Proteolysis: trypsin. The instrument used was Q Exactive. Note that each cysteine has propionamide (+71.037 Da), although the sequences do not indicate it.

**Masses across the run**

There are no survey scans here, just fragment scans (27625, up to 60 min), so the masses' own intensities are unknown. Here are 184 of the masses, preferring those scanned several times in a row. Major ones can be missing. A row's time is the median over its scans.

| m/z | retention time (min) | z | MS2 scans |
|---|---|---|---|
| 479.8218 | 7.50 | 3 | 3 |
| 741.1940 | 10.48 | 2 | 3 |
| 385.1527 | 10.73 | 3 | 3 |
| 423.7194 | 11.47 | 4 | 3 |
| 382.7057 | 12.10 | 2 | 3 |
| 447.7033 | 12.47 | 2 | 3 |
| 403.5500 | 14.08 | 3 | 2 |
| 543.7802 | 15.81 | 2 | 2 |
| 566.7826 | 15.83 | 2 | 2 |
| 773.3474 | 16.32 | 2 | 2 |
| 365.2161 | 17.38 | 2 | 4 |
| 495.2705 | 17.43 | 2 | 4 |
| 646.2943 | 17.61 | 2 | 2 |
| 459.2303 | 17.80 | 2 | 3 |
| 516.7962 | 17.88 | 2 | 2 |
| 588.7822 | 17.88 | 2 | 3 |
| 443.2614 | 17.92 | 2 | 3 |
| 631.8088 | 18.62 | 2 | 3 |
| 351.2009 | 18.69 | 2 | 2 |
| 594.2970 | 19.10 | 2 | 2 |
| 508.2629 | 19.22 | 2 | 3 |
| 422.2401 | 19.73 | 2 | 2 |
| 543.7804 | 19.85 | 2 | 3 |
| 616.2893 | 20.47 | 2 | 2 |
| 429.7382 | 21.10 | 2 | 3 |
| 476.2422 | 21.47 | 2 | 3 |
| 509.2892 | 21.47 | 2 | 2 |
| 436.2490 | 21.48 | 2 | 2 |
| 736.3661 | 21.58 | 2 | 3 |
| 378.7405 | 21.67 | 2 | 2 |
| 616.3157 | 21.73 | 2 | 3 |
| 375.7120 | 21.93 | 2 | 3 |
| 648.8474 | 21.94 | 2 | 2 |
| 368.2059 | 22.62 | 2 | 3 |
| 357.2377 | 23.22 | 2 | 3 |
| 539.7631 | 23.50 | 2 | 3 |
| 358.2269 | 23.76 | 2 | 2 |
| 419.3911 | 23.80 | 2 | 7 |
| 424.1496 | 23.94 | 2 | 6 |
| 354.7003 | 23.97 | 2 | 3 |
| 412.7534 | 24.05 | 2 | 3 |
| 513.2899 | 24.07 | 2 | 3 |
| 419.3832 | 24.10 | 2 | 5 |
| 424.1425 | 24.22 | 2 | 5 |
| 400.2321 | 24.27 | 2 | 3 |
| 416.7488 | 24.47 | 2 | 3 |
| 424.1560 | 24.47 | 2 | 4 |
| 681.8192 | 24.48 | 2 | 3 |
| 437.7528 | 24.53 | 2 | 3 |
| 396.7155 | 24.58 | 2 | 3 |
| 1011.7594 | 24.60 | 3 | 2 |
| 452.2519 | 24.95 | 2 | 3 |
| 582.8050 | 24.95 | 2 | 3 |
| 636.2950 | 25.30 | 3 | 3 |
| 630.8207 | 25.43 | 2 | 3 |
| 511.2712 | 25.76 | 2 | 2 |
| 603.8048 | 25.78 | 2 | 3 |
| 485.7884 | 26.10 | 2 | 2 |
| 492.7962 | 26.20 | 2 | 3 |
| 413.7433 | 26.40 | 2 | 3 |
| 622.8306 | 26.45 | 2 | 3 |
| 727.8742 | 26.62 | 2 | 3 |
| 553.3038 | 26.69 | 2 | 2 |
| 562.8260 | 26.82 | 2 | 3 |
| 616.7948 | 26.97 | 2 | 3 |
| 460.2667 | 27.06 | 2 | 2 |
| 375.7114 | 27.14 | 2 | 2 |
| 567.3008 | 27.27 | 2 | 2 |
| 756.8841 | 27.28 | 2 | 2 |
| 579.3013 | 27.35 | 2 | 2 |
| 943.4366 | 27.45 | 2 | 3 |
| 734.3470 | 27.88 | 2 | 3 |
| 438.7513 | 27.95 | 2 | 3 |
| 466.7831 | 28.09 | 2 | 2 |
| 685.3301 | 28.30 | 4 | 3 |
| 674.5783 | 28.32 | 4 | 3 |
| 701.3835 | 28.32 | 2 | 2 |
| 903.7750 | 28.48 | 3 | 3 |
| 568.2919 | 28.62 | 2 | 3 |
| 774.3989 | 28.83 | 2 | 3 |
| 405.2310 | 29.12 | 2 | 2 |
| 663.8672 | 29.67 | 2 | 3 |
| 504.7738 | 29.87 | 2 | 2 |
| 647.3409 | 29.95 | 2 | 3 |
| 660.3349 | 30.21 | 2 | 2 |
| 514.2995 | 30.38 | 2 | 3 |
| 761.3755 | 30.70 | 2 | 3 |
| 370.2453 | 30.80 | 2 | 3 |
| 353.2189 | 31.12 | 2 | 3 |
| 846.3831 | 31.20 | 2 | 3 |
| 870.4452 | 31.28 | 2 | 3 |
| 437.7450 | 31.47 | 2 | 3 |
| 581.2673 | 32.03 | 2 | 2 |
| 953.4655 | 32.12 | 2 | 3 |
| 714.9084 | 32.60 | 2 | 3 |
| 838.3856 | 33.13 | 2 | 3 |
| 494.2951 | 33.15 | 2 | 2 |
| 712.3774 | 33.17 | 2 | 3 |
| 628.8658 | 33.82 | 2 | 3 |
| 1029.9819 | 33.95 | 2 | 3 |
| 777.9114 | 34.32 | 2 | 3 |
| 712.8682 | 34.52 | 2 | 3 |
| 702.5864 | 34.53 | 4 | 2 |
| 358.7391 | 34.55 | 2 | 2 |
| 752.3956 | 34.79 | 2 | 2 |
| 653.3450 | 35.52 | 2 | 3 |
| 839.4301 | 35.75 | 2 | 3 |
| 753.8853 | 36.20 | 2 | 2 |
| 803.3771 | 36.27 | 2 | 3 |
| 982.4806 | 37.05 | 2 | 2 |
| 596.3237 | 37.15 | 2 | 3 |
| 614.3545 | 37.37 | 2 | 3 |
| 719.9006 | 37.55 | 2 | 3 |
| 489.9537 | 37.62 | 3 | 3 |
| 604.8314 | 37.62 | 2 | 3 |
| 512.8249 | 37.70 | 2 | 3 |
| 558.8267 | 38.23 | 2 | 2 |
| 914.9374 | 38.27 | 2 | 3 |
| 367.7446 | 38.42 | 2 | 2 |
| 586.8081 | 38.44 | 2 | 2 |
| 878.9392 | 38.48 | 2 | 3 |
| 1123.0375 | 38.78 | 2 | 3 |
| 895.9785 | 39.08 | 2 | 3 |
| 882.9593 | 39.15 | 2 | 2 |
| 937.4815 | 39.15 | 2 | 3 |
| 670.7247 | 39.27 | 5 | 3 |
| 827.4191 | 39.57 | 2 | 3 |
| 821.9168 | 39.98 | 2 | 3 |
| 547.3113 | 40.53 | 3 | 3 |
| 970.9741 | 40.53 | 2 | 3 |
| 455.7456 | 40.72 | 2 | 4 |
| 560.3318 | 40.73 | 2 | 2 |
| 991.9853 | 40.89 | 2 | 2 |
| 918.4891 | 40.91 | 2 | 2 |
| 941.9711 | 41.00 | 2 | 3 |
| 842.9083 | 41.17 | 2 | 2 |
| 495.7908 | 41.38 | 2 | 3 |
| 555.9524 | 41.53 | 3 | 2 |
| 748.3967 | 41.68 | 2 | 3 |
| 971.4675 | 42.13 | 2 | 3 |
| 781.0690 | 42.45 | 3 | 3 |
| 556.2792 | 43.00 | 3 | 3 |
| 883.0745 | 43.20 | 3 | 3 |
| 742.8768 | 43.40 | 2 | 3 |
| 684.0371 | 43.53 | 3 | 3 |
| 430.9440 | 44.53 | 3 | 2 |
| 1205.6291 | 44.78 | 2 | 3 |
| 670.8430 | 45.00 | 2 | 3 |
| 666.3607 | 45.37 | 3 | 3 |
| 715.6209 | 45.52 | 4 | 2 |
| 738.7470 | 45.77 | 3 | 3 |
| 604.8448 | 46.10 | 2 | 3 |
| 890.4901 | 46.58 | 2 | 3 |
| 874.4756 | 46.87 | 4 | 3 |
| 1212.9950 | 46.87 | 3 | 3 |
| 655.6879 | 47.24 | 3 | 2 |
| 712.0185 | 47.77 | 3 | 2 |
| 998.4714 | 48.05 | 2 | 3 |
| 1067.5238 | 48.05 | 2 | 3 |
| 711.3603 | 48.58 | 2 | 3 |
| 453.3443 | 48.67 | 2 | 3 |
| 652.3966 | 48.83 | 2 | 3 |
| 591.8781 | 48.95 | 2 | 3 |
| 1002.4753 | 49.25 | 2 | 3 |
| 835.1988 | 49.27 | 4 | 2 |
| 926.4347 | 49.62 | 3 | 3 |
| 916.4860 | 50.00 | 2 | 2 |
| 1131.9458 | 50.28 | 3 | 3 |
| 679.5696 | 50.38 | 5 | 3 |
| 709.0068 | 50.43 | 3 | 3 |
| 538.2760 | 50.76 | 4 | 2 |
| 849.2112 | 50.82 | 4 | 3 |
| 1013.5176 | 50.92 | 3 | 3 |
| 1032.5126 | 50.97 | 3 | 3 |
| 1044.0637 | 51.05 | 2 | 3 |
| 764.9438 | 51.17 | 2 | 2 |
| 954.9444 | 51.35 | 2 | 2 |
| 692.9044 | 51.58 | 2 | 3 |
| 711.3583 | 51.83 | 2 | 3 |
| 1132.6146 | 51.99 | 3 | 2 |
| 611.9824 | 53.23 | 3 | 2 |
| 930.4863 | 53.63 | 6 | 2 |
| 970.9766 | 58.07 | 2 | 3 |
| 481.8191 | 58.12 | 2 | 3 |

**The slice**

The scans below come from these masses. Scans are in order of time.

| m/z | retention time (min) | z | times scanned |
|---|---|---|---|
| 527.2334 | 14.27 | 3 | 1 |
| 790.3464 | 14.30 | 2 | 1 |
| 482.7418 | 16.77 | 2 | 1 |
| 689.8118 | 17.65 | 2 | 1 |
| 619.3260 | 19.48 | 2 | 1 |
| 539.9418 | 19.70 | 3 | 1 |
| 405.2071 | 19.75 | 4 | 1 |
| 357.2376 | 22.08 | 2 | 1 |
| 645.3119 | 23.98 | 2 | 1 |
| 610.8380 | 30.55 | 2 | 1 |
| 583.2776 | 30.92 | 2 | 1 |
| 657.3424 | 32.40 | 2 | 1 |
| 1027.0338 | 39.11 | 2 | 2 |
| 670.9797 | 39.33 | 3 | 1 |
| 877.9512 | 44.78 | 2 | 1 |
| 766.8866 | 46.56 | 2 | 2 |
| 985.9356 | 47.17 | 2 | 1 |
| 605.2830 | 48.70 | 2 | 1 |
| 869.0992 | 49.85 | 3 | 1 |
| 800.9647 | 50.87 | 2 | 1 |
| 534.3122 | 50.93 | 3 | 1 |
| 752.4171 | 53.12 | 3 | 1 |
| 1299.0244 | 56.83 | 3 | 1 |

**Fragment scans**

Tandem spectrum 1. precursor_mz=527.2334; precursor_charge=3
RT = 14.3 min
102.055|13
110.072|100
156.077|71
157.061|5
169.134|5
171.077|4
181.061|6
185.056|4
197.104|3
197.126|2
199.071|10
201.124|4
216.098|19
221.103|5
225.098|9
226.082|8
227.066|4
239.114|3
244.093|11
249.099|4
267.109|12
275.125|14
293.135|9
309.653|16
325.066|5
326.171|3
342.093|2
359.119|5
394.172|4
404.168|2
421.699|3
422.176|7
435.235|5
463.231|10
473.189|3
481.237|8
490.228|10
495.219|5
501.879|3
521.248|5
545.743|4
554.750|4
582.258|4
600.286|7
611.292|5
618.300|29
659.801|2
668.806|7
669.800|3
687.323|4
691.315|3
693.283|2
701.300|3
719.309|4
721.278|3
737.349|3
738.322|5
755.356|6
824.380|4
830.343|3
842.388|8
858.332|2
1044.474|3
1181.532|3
Putative peptide: NEDLEHSHPVEHH
Match confidence: high, 99%
Close rivals: none
Marked peaks: Imm-E 102.06, Imm-H 110.07, y1 156.08, int. HS-CO 197.10, a2 216.10, int. HS 225.10, b2-H2O 226.08, b2-NH3 227.07, int. EH-CO 239.11, b2 244.09, int. EH-H2O 249.10, int. EH 267.11, y2-H2O 275.13, y2 293.14, y5++ 309.65, int. PVE 326.17, b3-NH3 342.09, b3 359.12, y3-H2O 404.17, y7++ 421.70, y3 422.18, int. HPVE 463.23, b8-NH3++ 473.19, y8++ 490.23, int. DLEH 495.22, y4 521.25, y9-H2O++ 545.74, y9++ 554.75, y5-H2O 600.29, y10++ 611.29, y5 618.30, y11-H2O++ 659.80, y11++ 668.81, b6-NH3 721.28, y6-H2O 737.35, y6 755.36, y7-H2O 824.38, y7 842.39

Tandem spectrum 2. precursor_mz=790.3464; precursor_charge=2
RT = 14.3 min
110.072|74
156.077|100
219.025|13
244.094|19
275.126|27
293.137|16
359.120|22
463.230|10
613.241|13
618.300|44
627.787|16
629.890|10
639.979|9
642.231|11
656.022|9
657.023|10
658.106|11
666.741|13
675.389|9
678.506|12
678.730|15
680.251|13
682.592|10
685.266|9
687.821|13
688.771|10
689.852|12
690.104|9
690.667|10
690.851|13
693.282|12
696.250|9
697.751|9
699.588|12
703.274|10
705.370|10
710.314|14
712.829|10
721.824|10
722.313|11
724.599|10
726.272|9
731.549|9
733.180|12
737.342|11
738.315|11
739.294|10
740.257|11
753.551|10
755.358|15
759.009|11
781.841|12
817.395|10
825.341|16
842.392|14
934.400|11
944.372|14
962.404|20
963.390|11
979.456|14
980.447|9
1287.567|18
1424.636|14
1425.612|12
The same neutral mass as scan 1, at another charge and at about the same time. The peaks in common include scan 1's b2, b3, y1, y2, y5, y6 and y7.
Putative peptide: NEDLEHSHPVEHH
Match confidence: high, 99%
Close rivals: none
Marked peaks: Imm-H 110.07, y1 156.08, b2 244.09, y2-H2O 275.13, y2 293.14, b3 359.12, int. HPVE 463.23, y5 618.30, a6 710.31, y6-H2O 737.34, b6 738.32, y6 755.36, precursor-NH3++ 781.84, b7 825.34, y7 842.39, a8 934.40, b8 962.40, y8 979.46, b11 1287.57, b12 1424.64

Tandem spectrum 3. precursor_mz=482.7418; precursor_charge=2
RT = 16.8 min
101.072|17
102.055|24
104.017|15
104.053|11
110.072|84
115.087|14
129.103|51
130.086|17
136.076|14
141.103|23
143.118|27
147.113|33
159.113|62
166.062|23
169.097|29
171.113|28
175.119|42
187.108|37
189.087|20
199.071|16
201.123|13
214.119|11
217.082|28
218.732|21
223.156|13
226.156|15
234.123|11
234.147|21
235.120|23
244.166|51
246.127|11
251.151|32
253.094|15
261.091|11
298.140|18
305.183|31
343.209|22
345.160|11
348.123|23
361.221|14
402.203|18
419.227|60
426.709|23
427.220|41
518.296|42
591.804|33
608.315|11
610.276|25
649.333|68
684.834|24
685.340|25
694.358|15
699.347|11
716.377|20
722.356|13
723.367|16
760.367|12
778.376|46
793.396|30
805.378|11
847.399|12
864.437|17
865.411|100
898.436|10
Putative peptide: VSEMVNASK
Match confidence: high, 99%
Close rivals: none
Marked peaks: Imm-E 102.06, Imm-M 104.05, y1-H2O 129.10, y1-NH3 130.09, y1 147.11, a2 159.11, b2-H2O 169.10, b2 187.11, y2 234.15, b3-H2O 298.14, y3 305.18, int. MVN 345.16, int. SEM 348.12, y4-NH3 402.20, y4 419.23, y5 518.30, y6 649.33, y7-H2O 760.37, y7 778.38, y8-H2O 847.40, y8 865.41

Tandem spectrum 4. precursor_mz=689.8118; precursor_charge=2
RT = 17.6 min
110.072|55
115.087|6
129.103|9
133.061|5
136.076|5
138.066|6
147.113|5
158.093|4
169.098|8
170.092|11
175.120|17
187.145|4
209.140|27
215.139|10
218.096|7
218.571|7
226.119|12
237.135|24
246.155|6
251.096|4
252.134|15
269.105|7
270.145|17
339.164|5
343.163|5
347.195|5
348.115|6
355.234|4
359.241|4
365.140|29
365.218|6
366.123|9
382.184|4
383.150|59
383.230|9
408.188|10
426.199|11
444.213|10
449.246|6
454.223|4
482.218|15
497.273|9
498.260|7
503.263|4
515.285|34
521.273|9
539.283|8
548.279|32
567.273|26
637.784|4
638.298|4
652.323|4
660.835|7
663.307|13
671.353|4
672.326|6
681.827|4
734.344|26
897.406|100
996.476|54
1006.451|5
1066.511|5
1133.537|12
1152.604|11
Putative peptide: NMHVYADSTGQR
Match confidence: high, 99%
Close rivals: none
Marked peaks: Imm-H 110.07, Imm-Y 136.08, y1-NH3 158.09, y1 175.12, int. HV-CO 209.14, a2 218.10, int. HV 237.14, int. MH 269.11, b3-H2O 365.14, b3-NH3 366.12, b3 383.15, a4 454.22, b4 482.22, y5 548.28, y10++ 567.27, y6 663.31, y7 734.34, y8 897.41, y9 996.48, y10 1133.54

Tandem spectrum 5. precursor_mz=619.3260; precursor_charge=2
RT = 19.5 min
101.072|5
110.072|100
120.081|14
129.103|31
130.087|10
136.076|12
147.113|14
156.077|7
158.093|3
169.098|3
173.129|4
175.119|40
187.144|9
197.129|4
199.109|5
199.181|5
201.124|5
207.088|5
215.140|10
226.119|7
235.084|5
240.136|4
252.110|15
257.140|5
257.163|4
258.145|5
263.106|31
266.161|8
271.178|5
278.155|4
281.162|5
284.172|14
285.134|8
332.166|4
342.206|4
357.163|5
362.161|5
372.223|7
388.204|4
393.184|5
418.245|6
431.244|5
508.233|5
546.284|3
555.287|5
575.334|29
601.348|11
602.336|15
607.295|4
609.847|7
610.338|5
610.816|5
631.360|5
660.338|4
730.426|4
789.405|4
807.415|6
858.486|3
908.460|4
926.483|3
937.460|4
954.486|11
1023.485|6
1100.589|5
Putative peptide: HNQQVSLFHK
Match confidence: high, 99%
Close rivals: none
Marked peaks: Imm-Q 101.07, Imm-H 110.07, Imm-F 120.08, y1-H2O 129.10, y1-NH3 130.09, y1 147.11, b2-NH3 235.08, b2 252.11, y2-H2O 266.16, y2 284.17, b3-H2O 362.16, y3 431.24, b4 508.23, b5 607.30, precursor-NH3++ 610.82, y5 631.36, y6 730.43, b7-H2O 789.41, b7 807.42, y7 858.49, a8 926.48, b8-NH3 937.46, b8 954.49, y9 1100.59

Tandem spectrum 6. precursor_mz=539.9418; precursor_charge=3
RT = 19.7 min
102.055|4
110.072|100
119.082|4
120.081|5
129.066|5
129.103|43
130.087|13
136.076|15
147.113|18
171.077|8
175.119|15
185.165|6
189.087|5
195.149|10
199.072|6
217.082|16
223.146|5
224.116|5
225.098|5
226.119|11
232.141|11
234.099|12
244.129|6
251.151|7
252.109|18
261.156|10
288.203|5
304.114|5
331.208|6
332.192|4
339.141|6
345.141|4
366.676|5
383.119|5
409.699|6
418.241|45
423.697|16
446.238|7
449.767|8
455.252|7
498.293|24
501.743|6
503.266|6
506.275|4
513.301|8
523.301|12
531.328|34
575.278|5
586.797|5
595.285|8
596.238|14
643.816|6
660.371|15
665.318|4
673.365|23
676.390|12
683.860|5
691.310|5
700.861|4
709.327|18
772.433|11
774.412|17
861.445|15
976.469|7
Putative peptide: GGHSGAEIHVGLGNANK
Match confidence: high, 99%
Close rivals: none
Marked peaks: Imm-E 102.06, Imm-H 110.07, int. GA 129.07, y1-H2O 129.10, y1-NH3 130.09, y1 147.11, a3 224.12, b6-H2O++ 225.10, y2-NH3 244.13, int. IH 251.15, b3 252.11, y2 261.16, y3 332.19, b4 339.14, int. SGAE 345.14, b9++ 423.70, y4 446.24, y9++ 455.25, b11++ 501.74, b13++ 586.80, b7 596.24, b14++ 643.82, y7 673.37, y14++ 683.86, b8-H2O 691.31, b8 709.33, y8 772.43

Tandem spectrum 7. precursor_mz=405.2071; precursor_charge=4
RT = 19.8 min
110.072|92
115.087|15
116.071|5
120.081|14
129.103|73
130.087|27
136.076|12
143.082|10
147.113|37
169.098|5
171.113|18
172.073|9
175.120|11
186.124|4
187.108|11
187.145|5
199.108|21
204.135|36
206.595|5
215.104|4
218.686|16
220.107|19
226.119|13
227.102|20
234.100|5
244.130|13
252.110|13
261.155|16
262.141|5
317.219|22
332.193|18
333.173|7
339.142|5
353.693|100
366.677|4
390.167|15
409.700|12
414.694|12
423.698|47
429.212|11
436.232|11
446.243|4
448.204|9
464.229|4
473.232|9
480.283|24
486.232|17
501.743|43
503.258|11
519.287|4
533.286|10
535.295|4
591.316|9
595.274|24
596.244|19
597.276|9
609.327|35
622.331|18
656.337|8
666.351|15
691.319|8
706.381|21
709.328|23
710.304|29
The same neutral mass as scan 6, in a different charge state and at about the same time. The peaks in common include that scan's b4, b7, b8, b9++, b11++, y1, y2 and y3.
Putative peptide: GGHSGAEIHVGLGNANK
Match confidence: high, 99%
Close rivals: none
Marked peaks: Imm-H 110.07, y1-H2O 129.10, y1-NH3 130.09, y1 147.11, y2-NH3 244.13, b3 252.11, y2 261.16, y3 332.19, b4 339.14, b9-H2O++ 414.69, b9++ 423.70, y4-NH3 429.21, b10-H2O++ 464.23, b10++ 473.23, y5-NH3 486.23, b11++ 501.74, y5 503.26, b7 596.24, y7-NH3 656.34, b8-H2O 691.32, b8 709.33
Likely also present: TPEYLGK/2 at m/z 404.22, with b2 199.11, y2 204.14, y3 317.22, y4 480.28, y5 609.33, y6 706.38

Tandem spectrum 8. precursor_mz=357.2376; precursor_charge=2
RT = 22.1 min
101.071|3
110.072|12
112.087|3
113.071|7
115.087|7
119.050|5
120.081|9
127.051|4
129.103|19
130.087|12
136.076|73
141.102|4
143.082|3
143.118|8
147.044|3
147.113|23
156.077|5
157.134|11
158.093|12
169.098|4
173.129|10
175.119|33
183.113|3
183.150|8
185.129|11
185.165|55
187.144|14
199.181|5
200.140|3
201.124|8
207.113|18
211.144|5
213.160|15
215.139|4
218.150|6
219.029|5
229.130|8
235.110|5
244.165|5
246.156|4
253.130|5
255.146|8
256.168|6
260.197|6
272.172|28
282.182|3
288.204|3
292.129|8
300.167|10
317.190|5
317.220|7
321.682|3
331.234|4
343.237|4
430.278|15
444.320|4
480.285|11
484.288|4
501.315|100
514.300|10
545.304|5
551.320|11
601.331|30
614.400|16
Putative peptide: VIALAAR
Match confidence: fairly high, 95%
Close rivals: none
Marked peaks: Imm-R-NH3 112.09, y1-NH3 158.09, y1 175.12, a2 185.17, b2 213.16, y2-NH3 229.13, y2 246.16, int. ALA 256.17, y3-NH3 300.17, y3 317.19, y4 430.28, y5-NH3 484.29, y5 501.32, y6 614.40

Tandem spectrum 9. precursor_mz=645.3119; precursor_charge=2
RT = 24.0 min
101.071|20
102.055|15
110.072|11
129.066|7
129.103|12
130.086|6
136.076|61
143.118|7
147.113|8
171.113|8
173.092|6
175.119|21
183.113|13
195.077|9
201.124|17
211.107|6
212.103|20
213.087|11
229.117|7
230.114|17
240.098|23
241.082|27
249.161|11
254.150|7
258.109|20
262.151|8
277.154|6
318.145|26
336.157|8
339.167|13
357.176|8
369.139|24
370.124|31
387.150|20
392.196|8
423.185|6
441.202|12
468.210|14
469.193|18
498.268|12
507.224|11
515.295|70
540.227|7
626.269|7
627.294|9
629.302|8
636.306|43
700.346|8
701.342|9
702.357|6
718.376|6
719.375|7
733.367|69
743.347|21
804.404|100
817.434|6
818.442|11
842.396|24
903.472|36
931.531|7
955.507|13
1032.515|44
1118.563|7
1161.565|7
Putative peptide: QEEVASMPGVSR
Match confidence: high, 99%
Close rivals: none
Marked peaks: a1 101.07, Imm-E 102.06, int. VA-CO 143.12, int. VA 171.11, y1 175.12, int. EV-CO 201.12, int. EV-H2O 211.11, int. EV 229.12, a2 230.11, b2-H2O 240.10, b2-NH3 241.08, int. PGV 254.15, b2 258.11, y2 262.15, b3-H2O 369.14, b3-NH3 370.12, b3 387.15, b4-H2O 468.21, b4-NH3 469.19, y5-NH3 498.27, y5 515.30, b5-NH3 540.23, y6-NH3 629.30, precursor-H2O++ 636.31, y7 733.37, y8 804.40, y9 903.47, y10 1032.52, y11 1161.57

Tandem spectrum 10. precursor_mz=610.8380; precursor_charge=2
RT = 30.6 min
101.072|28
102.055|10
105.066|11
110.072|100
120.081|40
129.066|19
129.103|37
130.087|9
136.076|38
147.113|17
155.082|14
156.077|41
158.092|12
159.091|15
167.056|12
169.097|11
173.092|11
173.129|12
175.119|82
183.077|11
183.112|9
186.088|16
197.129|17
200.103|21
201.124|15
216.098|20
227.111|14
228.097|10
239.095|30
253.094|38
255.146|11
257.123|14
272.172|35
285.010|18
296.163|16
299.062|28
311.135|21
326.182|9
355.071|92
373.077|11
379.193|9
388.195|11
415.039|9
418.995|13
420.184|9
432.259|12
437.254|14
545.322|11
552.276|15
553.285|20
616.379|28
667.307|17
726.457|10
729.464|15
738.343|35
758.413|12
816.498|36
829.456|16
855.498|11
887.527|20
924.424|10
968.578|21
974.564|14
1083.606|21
Putative peptide: HDIEVLIEPR
Match confidence: high, 99%
Close rivals: none
Marked peaks: Imm-E 102.06, Imm-H 110.07, y1-NH3 158.09, y1 175.12, b2 253.09, y2-NH3 255.15, y2 272.17, y6 726.46, y7 855.50, y8 968.58, y9 1083.61

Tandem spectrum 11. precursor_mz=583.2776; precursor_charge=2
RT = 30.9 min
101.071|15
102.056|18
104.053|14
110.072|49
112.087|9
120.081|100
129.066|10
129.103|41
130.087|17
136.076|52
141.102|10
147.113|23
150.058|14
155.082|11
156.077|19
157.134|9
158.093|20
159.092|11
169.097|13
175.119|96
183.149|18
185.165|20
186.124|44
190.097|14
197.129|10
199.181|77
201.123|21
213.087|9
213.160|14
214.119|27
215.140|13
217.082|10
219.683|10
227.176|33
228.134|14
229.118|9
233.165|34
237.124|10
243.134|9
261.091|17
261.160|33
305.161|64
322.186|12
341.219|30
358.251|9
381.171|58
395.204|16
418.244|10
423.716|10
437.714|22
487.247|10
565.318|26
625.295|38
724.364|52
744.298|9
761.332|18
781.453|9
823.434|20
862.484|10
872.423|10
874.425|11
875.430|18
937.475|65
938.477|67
Putative peptide: unknown

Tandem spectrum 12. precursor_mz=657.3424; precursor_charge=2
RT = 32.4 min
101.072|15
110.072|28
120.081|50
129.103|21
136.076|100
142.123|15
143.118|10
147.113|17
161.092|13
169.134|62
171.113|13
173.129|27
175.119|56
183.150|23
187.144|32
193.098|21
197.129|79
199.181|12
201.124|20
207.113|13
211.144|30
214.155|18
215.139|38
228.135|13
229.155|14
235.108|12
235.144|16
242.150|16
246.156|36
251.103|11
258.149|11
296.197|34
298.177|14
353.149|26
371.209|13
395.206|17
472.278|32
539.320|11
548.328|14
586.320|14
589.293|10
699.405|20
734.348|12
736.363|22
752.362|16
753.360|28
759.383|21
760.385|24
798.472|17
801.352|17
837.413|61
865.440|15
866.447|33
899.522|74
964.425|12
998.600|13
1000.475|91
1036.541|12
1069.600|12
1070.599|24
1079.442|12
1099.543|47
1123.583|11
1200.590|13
Putative peptide: LTVYTTRPDTF
Match confidence: high, 99%
Close rivals: none
Marked peaks: Imm-F 120.08, Imm-Y 136.08, a2 187.14, b2-H2O 197.13, b2 215.14, b3-H2O 296.20, y6 736.36, y7 837.41, y8 1000.48, y9 1099.54, y10 1200.59

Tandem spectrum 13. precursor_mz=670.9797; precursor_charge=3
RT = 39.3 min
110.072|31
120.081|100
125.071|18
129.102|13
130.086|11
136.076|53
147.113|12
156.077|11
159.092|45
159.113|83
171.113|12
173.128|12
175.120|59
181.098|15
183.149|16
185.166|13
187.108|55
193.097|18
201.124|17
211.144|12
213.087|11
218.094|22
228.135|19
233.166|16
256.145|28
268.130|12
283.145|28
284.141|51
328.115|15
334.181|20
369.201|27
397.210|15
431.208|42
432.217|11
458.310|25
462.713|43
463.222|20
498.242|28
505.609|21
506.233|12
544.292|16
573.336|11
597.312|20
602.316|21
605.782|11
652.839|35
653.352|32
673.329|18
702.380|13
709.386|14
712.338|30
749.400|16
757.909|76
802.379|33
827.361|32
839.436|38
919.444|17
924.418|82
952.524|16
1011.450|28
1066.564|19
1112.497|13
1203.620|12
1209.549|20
Putative peptide: PWFIEEPTSPDDVEGHR
Match confidence: high, 99%
Close rivals: none
Marked peaks: Imm-H 110.07, Imm-F 120.08, Imm-W 159.09, y1 175.12, int. PD 213.09, a2 256.15, b2 284.14, int. PDD 328.12, y3 369.20, b3 431.21, y8++ 462.71, y4 498.24, y9++ 506.23, b4 544.29, y5 597.31, b5 673.33, y6 712.34, b6 802.38, y7 827.36, y8 924.42, y9 1011.45, y10 1112.50, y11 1209.55

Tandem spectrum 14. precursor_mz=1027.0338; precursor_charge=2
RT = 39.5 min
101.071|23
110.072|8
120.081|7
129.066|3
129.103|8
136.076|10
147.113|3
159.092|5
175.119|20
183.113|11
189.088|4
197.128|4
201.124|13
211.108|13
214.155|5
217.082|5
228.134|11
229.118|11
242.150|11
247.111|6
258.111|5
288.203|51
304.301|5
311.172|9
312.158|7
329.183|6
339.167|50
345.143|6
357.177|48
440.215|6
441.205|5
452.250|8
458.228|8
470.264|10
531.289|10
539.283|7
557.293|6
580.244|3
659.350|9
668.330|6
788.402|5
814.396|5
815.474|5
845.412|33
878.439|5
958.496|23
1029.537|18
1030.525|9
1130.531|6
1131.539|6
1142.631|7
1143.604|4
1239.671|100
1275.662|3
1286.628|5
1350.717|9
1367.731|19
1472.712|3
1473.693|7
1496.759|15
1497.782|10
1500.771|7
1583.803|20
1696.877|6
Putative peptide: EVQLSEQPLALGEQGADLR
Match confidence: high, 99%
Close rivals: none
Marked peaks: Imm-Q 101.07, int. GA 129.07, y1 175.12, int. SE-CO 189.09, a2 201.12, b2-H2O 211.11, int. QL-CO 214.16, int. SE 217.08, int. VQ 228.13, b2 229.12, int. QL 242.15, int. EQ 258.11, y2 288.20, a3 329.18, b3-H2O 339.17, int. SEQ 345.14, b3 357.18, b4-H2O 452.25, int. QLSE 458.23, b4 470.26, y5 531.29, b5-H2O 539.28, b5 557.29, y6 659.35, b6-H2O 668.33, b7 814.40, y8 845.41, y9 958.50, y10 1029.54, y12 1239.67, y13 1367.73, y15 1583.80, y16 1696.88

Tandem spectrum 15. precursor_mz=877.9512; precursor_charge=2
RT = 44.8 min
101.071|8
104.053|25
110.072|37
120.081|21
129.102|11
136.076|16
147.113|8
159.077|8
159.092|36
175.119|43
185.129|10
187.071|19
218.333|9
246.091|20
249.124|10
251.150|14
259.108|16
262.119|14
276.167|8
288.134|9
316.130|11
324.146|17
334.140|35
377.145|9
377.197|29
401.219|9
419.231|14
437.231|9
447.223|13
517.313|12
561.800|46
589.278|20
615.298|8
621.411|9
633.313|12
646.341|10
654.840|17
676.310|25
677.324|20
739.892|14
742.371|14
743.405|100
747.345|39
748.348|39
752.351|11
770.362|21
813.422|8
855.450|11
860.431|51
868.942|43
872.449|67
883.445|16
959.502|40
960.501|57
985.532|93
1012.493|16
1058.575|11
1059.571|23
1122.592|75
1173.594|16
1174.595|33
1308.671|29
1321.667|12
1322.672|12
Putative peptide: EFGLWHLEPEQITR
Match confidence: high, 99%
Close rivals: none
Marked peaks: Imm-Q 101.07, Imm-H 110.07, Imm-F 120.08, Imm-W 159.09, y1 175.12, a2 249.12, int. HL 251.15, b2-H2O 259.11, y2 276.17, b3-H2O 316.13, int. WH 324.15, b3 334.14, a4 419.23, int. LWH 437.23, b4 447.22, y4 517.31, y9++ 561.80, b5-H2O 615.30, y10++ 654.84, y12++ 739.89, a6 742.37, y6 743.41, b6-H2O 752.35, b6 770.36, y13++ 813.42, a7 855.45, precursor-H2O++ 868.94, y7 872.45, b7 883.45, y8 985.53, b8 1012.49, y9 1122.59, y10 1308.67
Likely also present: GEMNFDVVIASPDAMR/2 at m/z 876.41, with b2 187.07, y3 377.20, y5 589.28, y6 676.31, y7 747.35, y8 860.43, y9 959.50, y11 1173.59

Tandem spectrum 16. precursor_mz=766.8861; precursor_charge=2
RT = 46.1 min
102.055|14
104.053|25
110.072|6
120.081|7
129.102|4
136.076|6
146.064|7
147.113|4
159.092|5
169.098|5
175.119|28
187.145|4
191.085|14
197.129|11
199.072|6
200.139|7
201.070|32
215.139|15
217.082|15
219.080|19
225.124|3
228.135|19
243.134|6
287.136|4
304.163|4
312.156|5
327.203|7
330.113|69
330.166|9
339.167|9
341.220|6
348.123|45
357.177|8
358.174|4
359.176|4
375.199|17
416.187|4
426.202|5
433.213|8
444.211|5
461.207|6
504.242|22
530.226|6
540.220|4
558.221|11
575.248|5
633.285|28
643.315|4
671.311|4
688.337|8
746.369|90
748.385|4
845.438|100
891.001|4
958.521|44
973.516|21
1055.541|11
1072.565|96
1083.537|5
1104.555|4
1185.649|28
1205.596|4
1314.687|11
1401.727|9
Putative peptide: MSEINLVLEEAER
Match confidence: high, 99%
Close rivals: none
Marked peaks: Imm-E 102.06, Imm-M 104.05, y1 175.12, a2 191.09, int. SE-H2O 199.07, int. IN-CO 200.14, b2-H2O 201.07, int. EI-CO 215.14, int. SE 217.08, b2 219.08, int. EI-H2O 225.12, int. IN 228.14, int. EI 243.13, y2-NH3 287.14, y2 304.16, int. SEI-H2O 312.16, int. NLV 327.20, b3-H2O 330.11, int. SEI 330.17, int. EIN-H2O 339.17, int. INL 341.22, b3 348.12, int. EIN 357.18, y3-NH3 358.17, y3 375.20, a4 433.21, int. SEIN 444.21, b4 461.21, y4 504.24, b5-NH3 558.22, b5 575.25, y5 633.29, b6-NH3 671.31, b6 688.34, y6 746.37, y7 845.44, y8 958.52, y9-NH3 1055.54, y9 1072.57, y10 1185.65, y11 1314.69, y12 1401.73

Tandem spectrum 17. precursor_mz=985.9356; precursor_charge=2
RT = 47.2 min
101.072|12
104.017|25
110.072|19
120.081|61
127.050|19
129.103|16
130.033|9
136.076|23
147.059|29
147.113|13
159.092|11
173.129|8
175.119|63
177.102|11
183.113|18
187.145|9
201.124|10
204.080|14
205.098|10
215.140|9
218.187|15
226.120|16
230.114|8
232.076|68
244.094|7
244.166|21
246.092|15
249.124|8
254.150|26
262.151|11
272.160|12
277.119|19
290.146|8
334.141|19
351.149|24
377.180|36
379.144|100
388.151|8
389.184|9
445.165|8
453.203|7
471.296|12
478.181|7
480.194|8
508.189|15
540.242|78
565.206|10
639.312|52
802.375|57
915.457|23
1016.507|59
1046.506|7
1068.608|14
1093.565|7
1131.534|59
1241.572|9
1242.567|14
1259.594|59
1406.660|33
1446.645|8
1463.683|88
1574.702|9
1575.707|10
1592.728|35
Putative peptide: CGFEGFQDTLYVYSDR
Match confidence: high, 99%
Close rivals: none
Marked peaks: Imm-Q 101.07, Imm-F 120.08, Imm-Y 136.08, a1 147.06, y1 175.12, int. GF-CO 177.10, int. TL-CO 187.15, a2 204.08, int. GF 205.10, int. TL 215.14, b2 232.08, int. QD 244.09, int. FE-CO 249.12, int. FE 277.12, y2 290.15, int. GFE 334.14, a3 351.15, y3 377.18, b3 379.14, a4 480.19, b4 508.19, y4 540.24, b5 565.21, y5 639.31, y6 802.38, y7 915.46, y8 1016.51, y9 1131.53, y10-H2O 1241.57, y10-NH3 1242.57, y10 1259.59, y11 1406.66, y12-NH3 1446.65, y12 1463.68, y13-H2O 1574.70, y13-NH3 1575.71, y13 1592.73

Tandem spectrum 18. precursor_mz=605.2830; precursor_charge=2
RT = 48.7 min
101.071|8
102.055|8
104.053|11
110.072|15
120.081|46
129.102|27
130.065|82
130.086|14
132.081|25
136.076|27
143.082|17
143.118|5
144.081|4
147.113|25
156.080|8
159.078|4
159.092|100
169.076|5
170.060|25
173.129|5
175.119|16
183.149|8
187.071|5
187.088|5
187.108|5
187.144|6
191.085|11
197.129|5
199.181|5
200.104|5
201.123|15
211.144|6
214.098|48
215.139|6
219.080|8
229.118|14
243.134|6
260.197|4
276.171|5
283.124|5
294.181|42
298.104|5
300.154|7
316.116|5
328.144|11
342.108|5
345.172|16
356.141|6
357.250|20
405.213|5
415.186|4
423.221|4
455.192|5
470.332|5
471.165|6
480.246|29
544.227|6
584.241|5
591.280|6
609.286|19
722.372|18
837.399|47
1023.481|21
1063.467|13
Putative peptide: WWDLEGEFK
Match confidence: high, 99%
Close rivals: none
Marked peaks: Imm-E 102.06, Imm-F 120.08, y1-H2O 129.10, y1-NH3 130.09, y1 147.11, int. EG-CO 159.08, Imm-W 159.09, int. EG 187.07, int. DL-CO 201.12, int. LE-CO 215.14, int. DL 229.12, int. LE 243.13, y2-H2O 276.17, y2 294.18, int. EGE-H2O 298.10, int. LEG 300.15, int. EGE 316.12, a2 345.17, y3-H2O 405.21, int. DLEG 415.19, y3 423.22, y4 480.25, y5-H2O 591.28, y5 609.29, y6 722.37, y7 837.40, y8 1023.48

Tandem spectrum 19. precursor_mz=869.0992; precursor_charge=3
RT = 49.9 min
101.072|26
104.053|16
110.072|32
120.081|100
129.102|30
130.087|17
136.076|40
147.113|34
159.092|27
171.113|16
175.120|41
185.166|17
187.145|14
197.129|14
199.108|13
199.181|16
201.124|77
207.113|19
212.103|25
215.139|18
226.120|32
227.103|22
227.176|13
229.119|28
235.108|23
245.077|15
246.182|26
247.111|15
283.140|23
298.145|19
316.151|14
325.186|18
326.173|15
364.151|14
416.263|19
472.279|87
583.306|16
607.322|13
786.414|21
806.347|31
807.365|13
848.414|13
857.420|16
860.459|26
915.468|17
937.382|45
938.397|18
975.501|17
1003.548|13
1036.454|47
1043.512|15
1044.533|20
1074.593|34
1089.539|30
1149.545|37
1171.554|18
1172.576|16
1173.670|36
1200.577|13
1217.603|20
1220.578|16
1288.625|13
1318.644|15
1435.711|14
Putative peptide: unassigned

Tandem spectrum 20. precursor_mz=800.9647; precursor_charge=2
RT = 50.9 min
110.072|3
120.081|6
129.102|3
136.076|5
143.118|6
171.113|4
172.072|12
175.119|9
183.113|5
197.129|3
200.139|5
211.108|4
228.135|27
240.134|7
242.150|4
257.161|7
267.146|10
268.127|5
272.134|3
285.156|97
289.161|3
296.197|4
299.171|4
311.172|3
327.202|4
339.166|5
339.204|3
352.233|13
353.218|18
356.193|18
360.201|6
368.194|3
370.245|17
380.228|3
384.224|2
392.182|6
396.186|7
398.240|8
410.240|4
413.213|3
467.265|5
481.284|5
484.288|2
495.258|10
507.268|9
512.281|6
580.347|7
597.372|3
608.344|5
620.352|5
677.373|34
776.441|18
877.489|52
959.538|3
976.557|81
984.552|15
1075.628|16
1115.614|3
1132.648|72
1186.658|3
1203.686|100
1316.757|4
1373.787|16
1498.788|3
Putative peptide: INGIAGVVTVGLFANR
Match confidence: high, 99%
Close rivals: none
Marked peaks: Imm-F 120.08, int. GI-CO 143.12, int. GI 171.11, int. NG 172.07, y1 175.12, a2 200.14, b2-NH3 211.11, b2 228.14, int. GIA 242.15, a3 257.16, b3-H2O 267.15, b3-NH3 268.13, y2-NH3 272.13, b3 285.16, y2 289.16, int. GIAG 299.17, int. AGVV 327.20, int. NGIA 356.19, y3 360.20, a4 370.25, b4-H2O 380.23, b4 398.24, y4 507.27, b7-NH3 608.34, y5 620.35, y6 677.37, y7 776.44, y8 877.49, y9-NH3 959.54, y9 976.56, y10 1075.63, y11-NH3 1115.61, y11 1132.65, y12-NH3 1186.66, y12 1203.69, y14 1373.79

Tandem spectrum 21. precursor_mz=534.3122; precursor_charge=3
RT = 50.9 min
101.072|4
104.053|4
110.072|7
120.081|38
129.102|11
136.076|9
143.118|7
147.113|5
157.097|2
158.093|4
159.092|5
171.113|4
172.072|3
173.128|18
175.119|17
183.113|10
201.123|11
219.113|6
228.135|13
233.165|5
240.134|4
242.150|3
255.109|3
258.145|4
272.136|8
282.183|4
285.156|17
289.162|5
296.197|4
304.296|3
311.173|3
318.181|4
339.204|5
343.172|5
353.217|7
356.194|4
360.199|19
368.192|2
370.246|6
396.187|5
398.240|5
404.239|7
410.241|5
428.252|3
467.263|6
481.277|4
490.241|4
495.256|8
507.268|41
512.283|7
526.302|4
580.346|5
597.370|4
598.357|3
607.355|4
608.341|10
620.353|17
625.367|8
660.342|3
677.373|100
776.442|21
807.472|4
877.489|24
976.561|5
The same neutral mass as scan 20, in a different charge state and at about the same time. Recurring here: that scan's y2, y3, y4, y5, y6, y7, y8 and y9.
Putative peptide: INGIAGVVTVGLFANR
Match confidence: high, 99%
Close rivals: none
Marked peaks: Imm-F 120.08, int. GV-CO 129.10, int. GI-CO 143.12, int. GV 157.10, y1-NH3 158.09, int. GI 171.11, int. NG 172.07, int. VT-CO 173.13, y1 175.12, int. VT-H2O 183.11, int. VT 201.12, int. FA 219.11, b2 228.14, int. TVG-H2O 240.13, int. GIA 242.15, int. TVG 258.15, y2-NH3 272.14, b3 285.16, y2 289.16, int. GLF 318.18, y3-NH3 343.17, int. NGIA 356.19, y3 360.20, a4 370.25, b4 398.24, y4-NH3 490.24, y4 507.27, b6 526.30, a7 597.37, b7-H2O 607.36, b7-NH3 608.34, y5 620.35, b7 625.37, y6-NH3 660.34, y6 677.37, y7 776.44, b9-H2O 807.47, y8 877.49, y9 976.56

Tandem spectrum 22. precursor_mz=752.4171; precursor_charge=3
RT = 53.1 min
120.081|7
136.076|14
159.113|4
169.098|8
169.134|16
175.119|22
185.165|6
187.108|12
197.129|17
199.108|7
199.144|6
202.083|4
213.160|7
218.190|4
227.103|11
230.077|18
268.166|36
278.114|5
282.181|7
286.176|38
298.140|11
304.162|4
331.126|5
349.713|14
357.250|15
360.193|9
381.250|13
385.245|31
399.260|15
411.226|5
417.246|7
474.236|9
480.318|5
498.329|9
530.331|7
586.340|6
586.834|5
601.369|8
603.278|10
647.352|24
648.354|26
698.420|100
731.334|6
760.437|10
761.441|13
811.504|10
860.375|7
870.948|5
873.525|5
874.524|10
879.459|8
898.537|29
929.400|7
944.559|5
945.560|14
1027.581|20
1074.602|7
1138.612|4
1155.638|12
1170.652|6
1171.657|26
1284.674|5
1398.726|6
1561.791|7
Putative peptide: VSVVIPVYNEQESLPALLER
Match confidence: high, 99%
Close rivals: none
Marked peaks: Imm-Y 136.08, a2 159.11, b2-H2O 169.10, int. PV-CO 169.13, y1 175.12, int. VI-CO 185.17, b2 187.11, int. PV 197.13, int. VV 199.14, int. VI 213.16, b3-H2O 268.17, int. YN 278.11, int. LPA 282.18, b3 286.18, y2 304.16, y6++ 349.71, a4 357.25, int. PVY 360.19, b4 385.25, int. SVVI 399.26, y3 417.25, int. PVYN 474.24, b5-H2O 480.32, b5 498.33, y4 530.33, y5 601.37, int. PVYNE 603.28, y6 698.42, int. PVYNEQ 731.33, y7 811.50, y15-NH3++ 870.95, y15++ 879.46, y8 898.54, y9 1027.58, y10-NH3 1138.61, y10 1155.64, y11 1284.67, y12 1398.73, y13 1561.79
Likely also present: DNTPEALLPLFDR/2 at m/z 750.89, with b2 230.08, b3 331.13, y5 647.35, y6 760.44, y7 873.53, y8 944.56, y10 1170.65

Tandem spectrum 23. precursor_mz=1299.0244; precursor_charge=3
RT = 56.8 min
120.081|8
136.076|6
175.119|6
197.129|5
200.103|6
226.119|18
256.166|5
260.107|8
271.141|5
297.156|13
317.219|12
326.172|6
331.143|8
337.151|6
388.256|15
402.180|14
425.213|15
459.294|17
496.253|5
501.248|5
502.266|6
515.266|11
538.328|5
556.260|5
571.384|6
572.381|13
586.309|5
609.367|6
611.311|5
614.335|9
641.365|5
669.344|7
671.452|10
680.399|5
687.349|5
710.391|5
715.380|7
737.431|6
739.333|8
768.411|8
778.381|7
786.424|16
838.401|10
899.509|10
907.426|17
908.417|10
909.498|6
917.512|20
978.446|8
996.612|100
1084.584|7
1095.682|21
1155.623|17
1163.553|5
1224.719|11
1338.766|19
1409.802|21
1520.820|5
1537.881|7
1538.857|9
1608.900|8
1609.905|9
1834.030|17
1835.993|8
Putative peptide: MQAAIVTALGQAPVFGTFEEPQAQANEVPIDVLAAGIK
Match confidence: high, 99%
Close rivals: none
Marked peaks: Imm-F 120.08, int. PV 197.13, int. QA 200.10, int. PQ 226.12, int. AAI 256.17, b2 260.11, int. QAA 271.14, int. QAP 297.16, y3 317.22, int. EVP 326.17, b3 331.14, y4 388.26, b4 402.18, int. PQAQ 425.21, y5 459.29, int. PQAQA 496.25, int. PVFGT 502.27, b5 515.27, int. PIDVL 538.33, y6 572.38, int. PIDVLA 609.37, b6 614.34, y7 671.45, b7 715.38, b8-H2O 768.41, b8 786.42, b9 899.51, y18++ 917.51, y10 996.61, b11 1084.58, y11 1095.68, b12 1155.62, y12 1224.72, y13 1338.77, y14 1409.80, y15-NH3 1520.82, y16 1608.90, y16 iso1 1609.91, y18 1834.03

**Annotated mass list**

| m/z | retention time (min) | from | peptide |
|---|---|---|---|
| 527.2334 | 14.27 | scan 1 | NEDLEHSHPVEHH |
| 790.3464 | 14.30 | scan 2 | NEDLEHSHPVEHH |
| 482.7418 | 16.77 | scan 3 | VSEMVNASK |
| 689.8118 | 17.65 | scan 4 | NMHVYADSTGQR |
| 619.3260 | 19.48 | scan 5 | HNQQVSLFHK |
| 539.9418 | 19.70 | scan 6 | GGHSGAEIHVGLGNANK |
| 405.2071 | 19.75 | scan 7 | GGHSGAEIHVGLGNANK |
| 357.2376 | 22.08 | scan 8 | VIALAAR |
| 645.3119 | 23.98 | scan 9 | QEEVASMPGVSR |
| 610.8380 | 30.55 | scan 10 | HDIEVLIEPR |
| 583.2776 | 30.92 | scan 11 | unknown |
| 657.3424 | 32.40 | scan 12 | LTVYTTRPDTF |
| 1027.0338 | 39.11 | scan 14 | EVQLSEQPLALGEQGADLR |
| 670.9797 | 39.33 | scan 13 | PWFIEEPTSPDDVEGHR |
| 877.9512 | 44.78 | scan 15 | EFGLWHLEPEQITR |
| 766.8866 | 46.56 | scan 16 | MSEINLVLEEAER |
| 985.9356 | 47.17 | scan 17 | CGFEGFQDTLYVYSDR |
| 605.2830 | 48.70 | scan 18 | WWDLEGEFK |
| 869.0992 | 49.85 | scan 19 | unknown |
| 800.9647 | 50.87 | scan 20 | INGIAGVVTVGLFANR |
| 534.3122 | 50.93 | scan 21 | INGIAGVVTVGLFANR |
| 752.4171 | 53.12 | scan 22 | VSVVIPVYNEQESLPALLER |
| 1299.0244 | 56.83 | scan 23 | MQAAIVTALGQAPVFGTFEEPQAQANEVPIDVLAAGIK |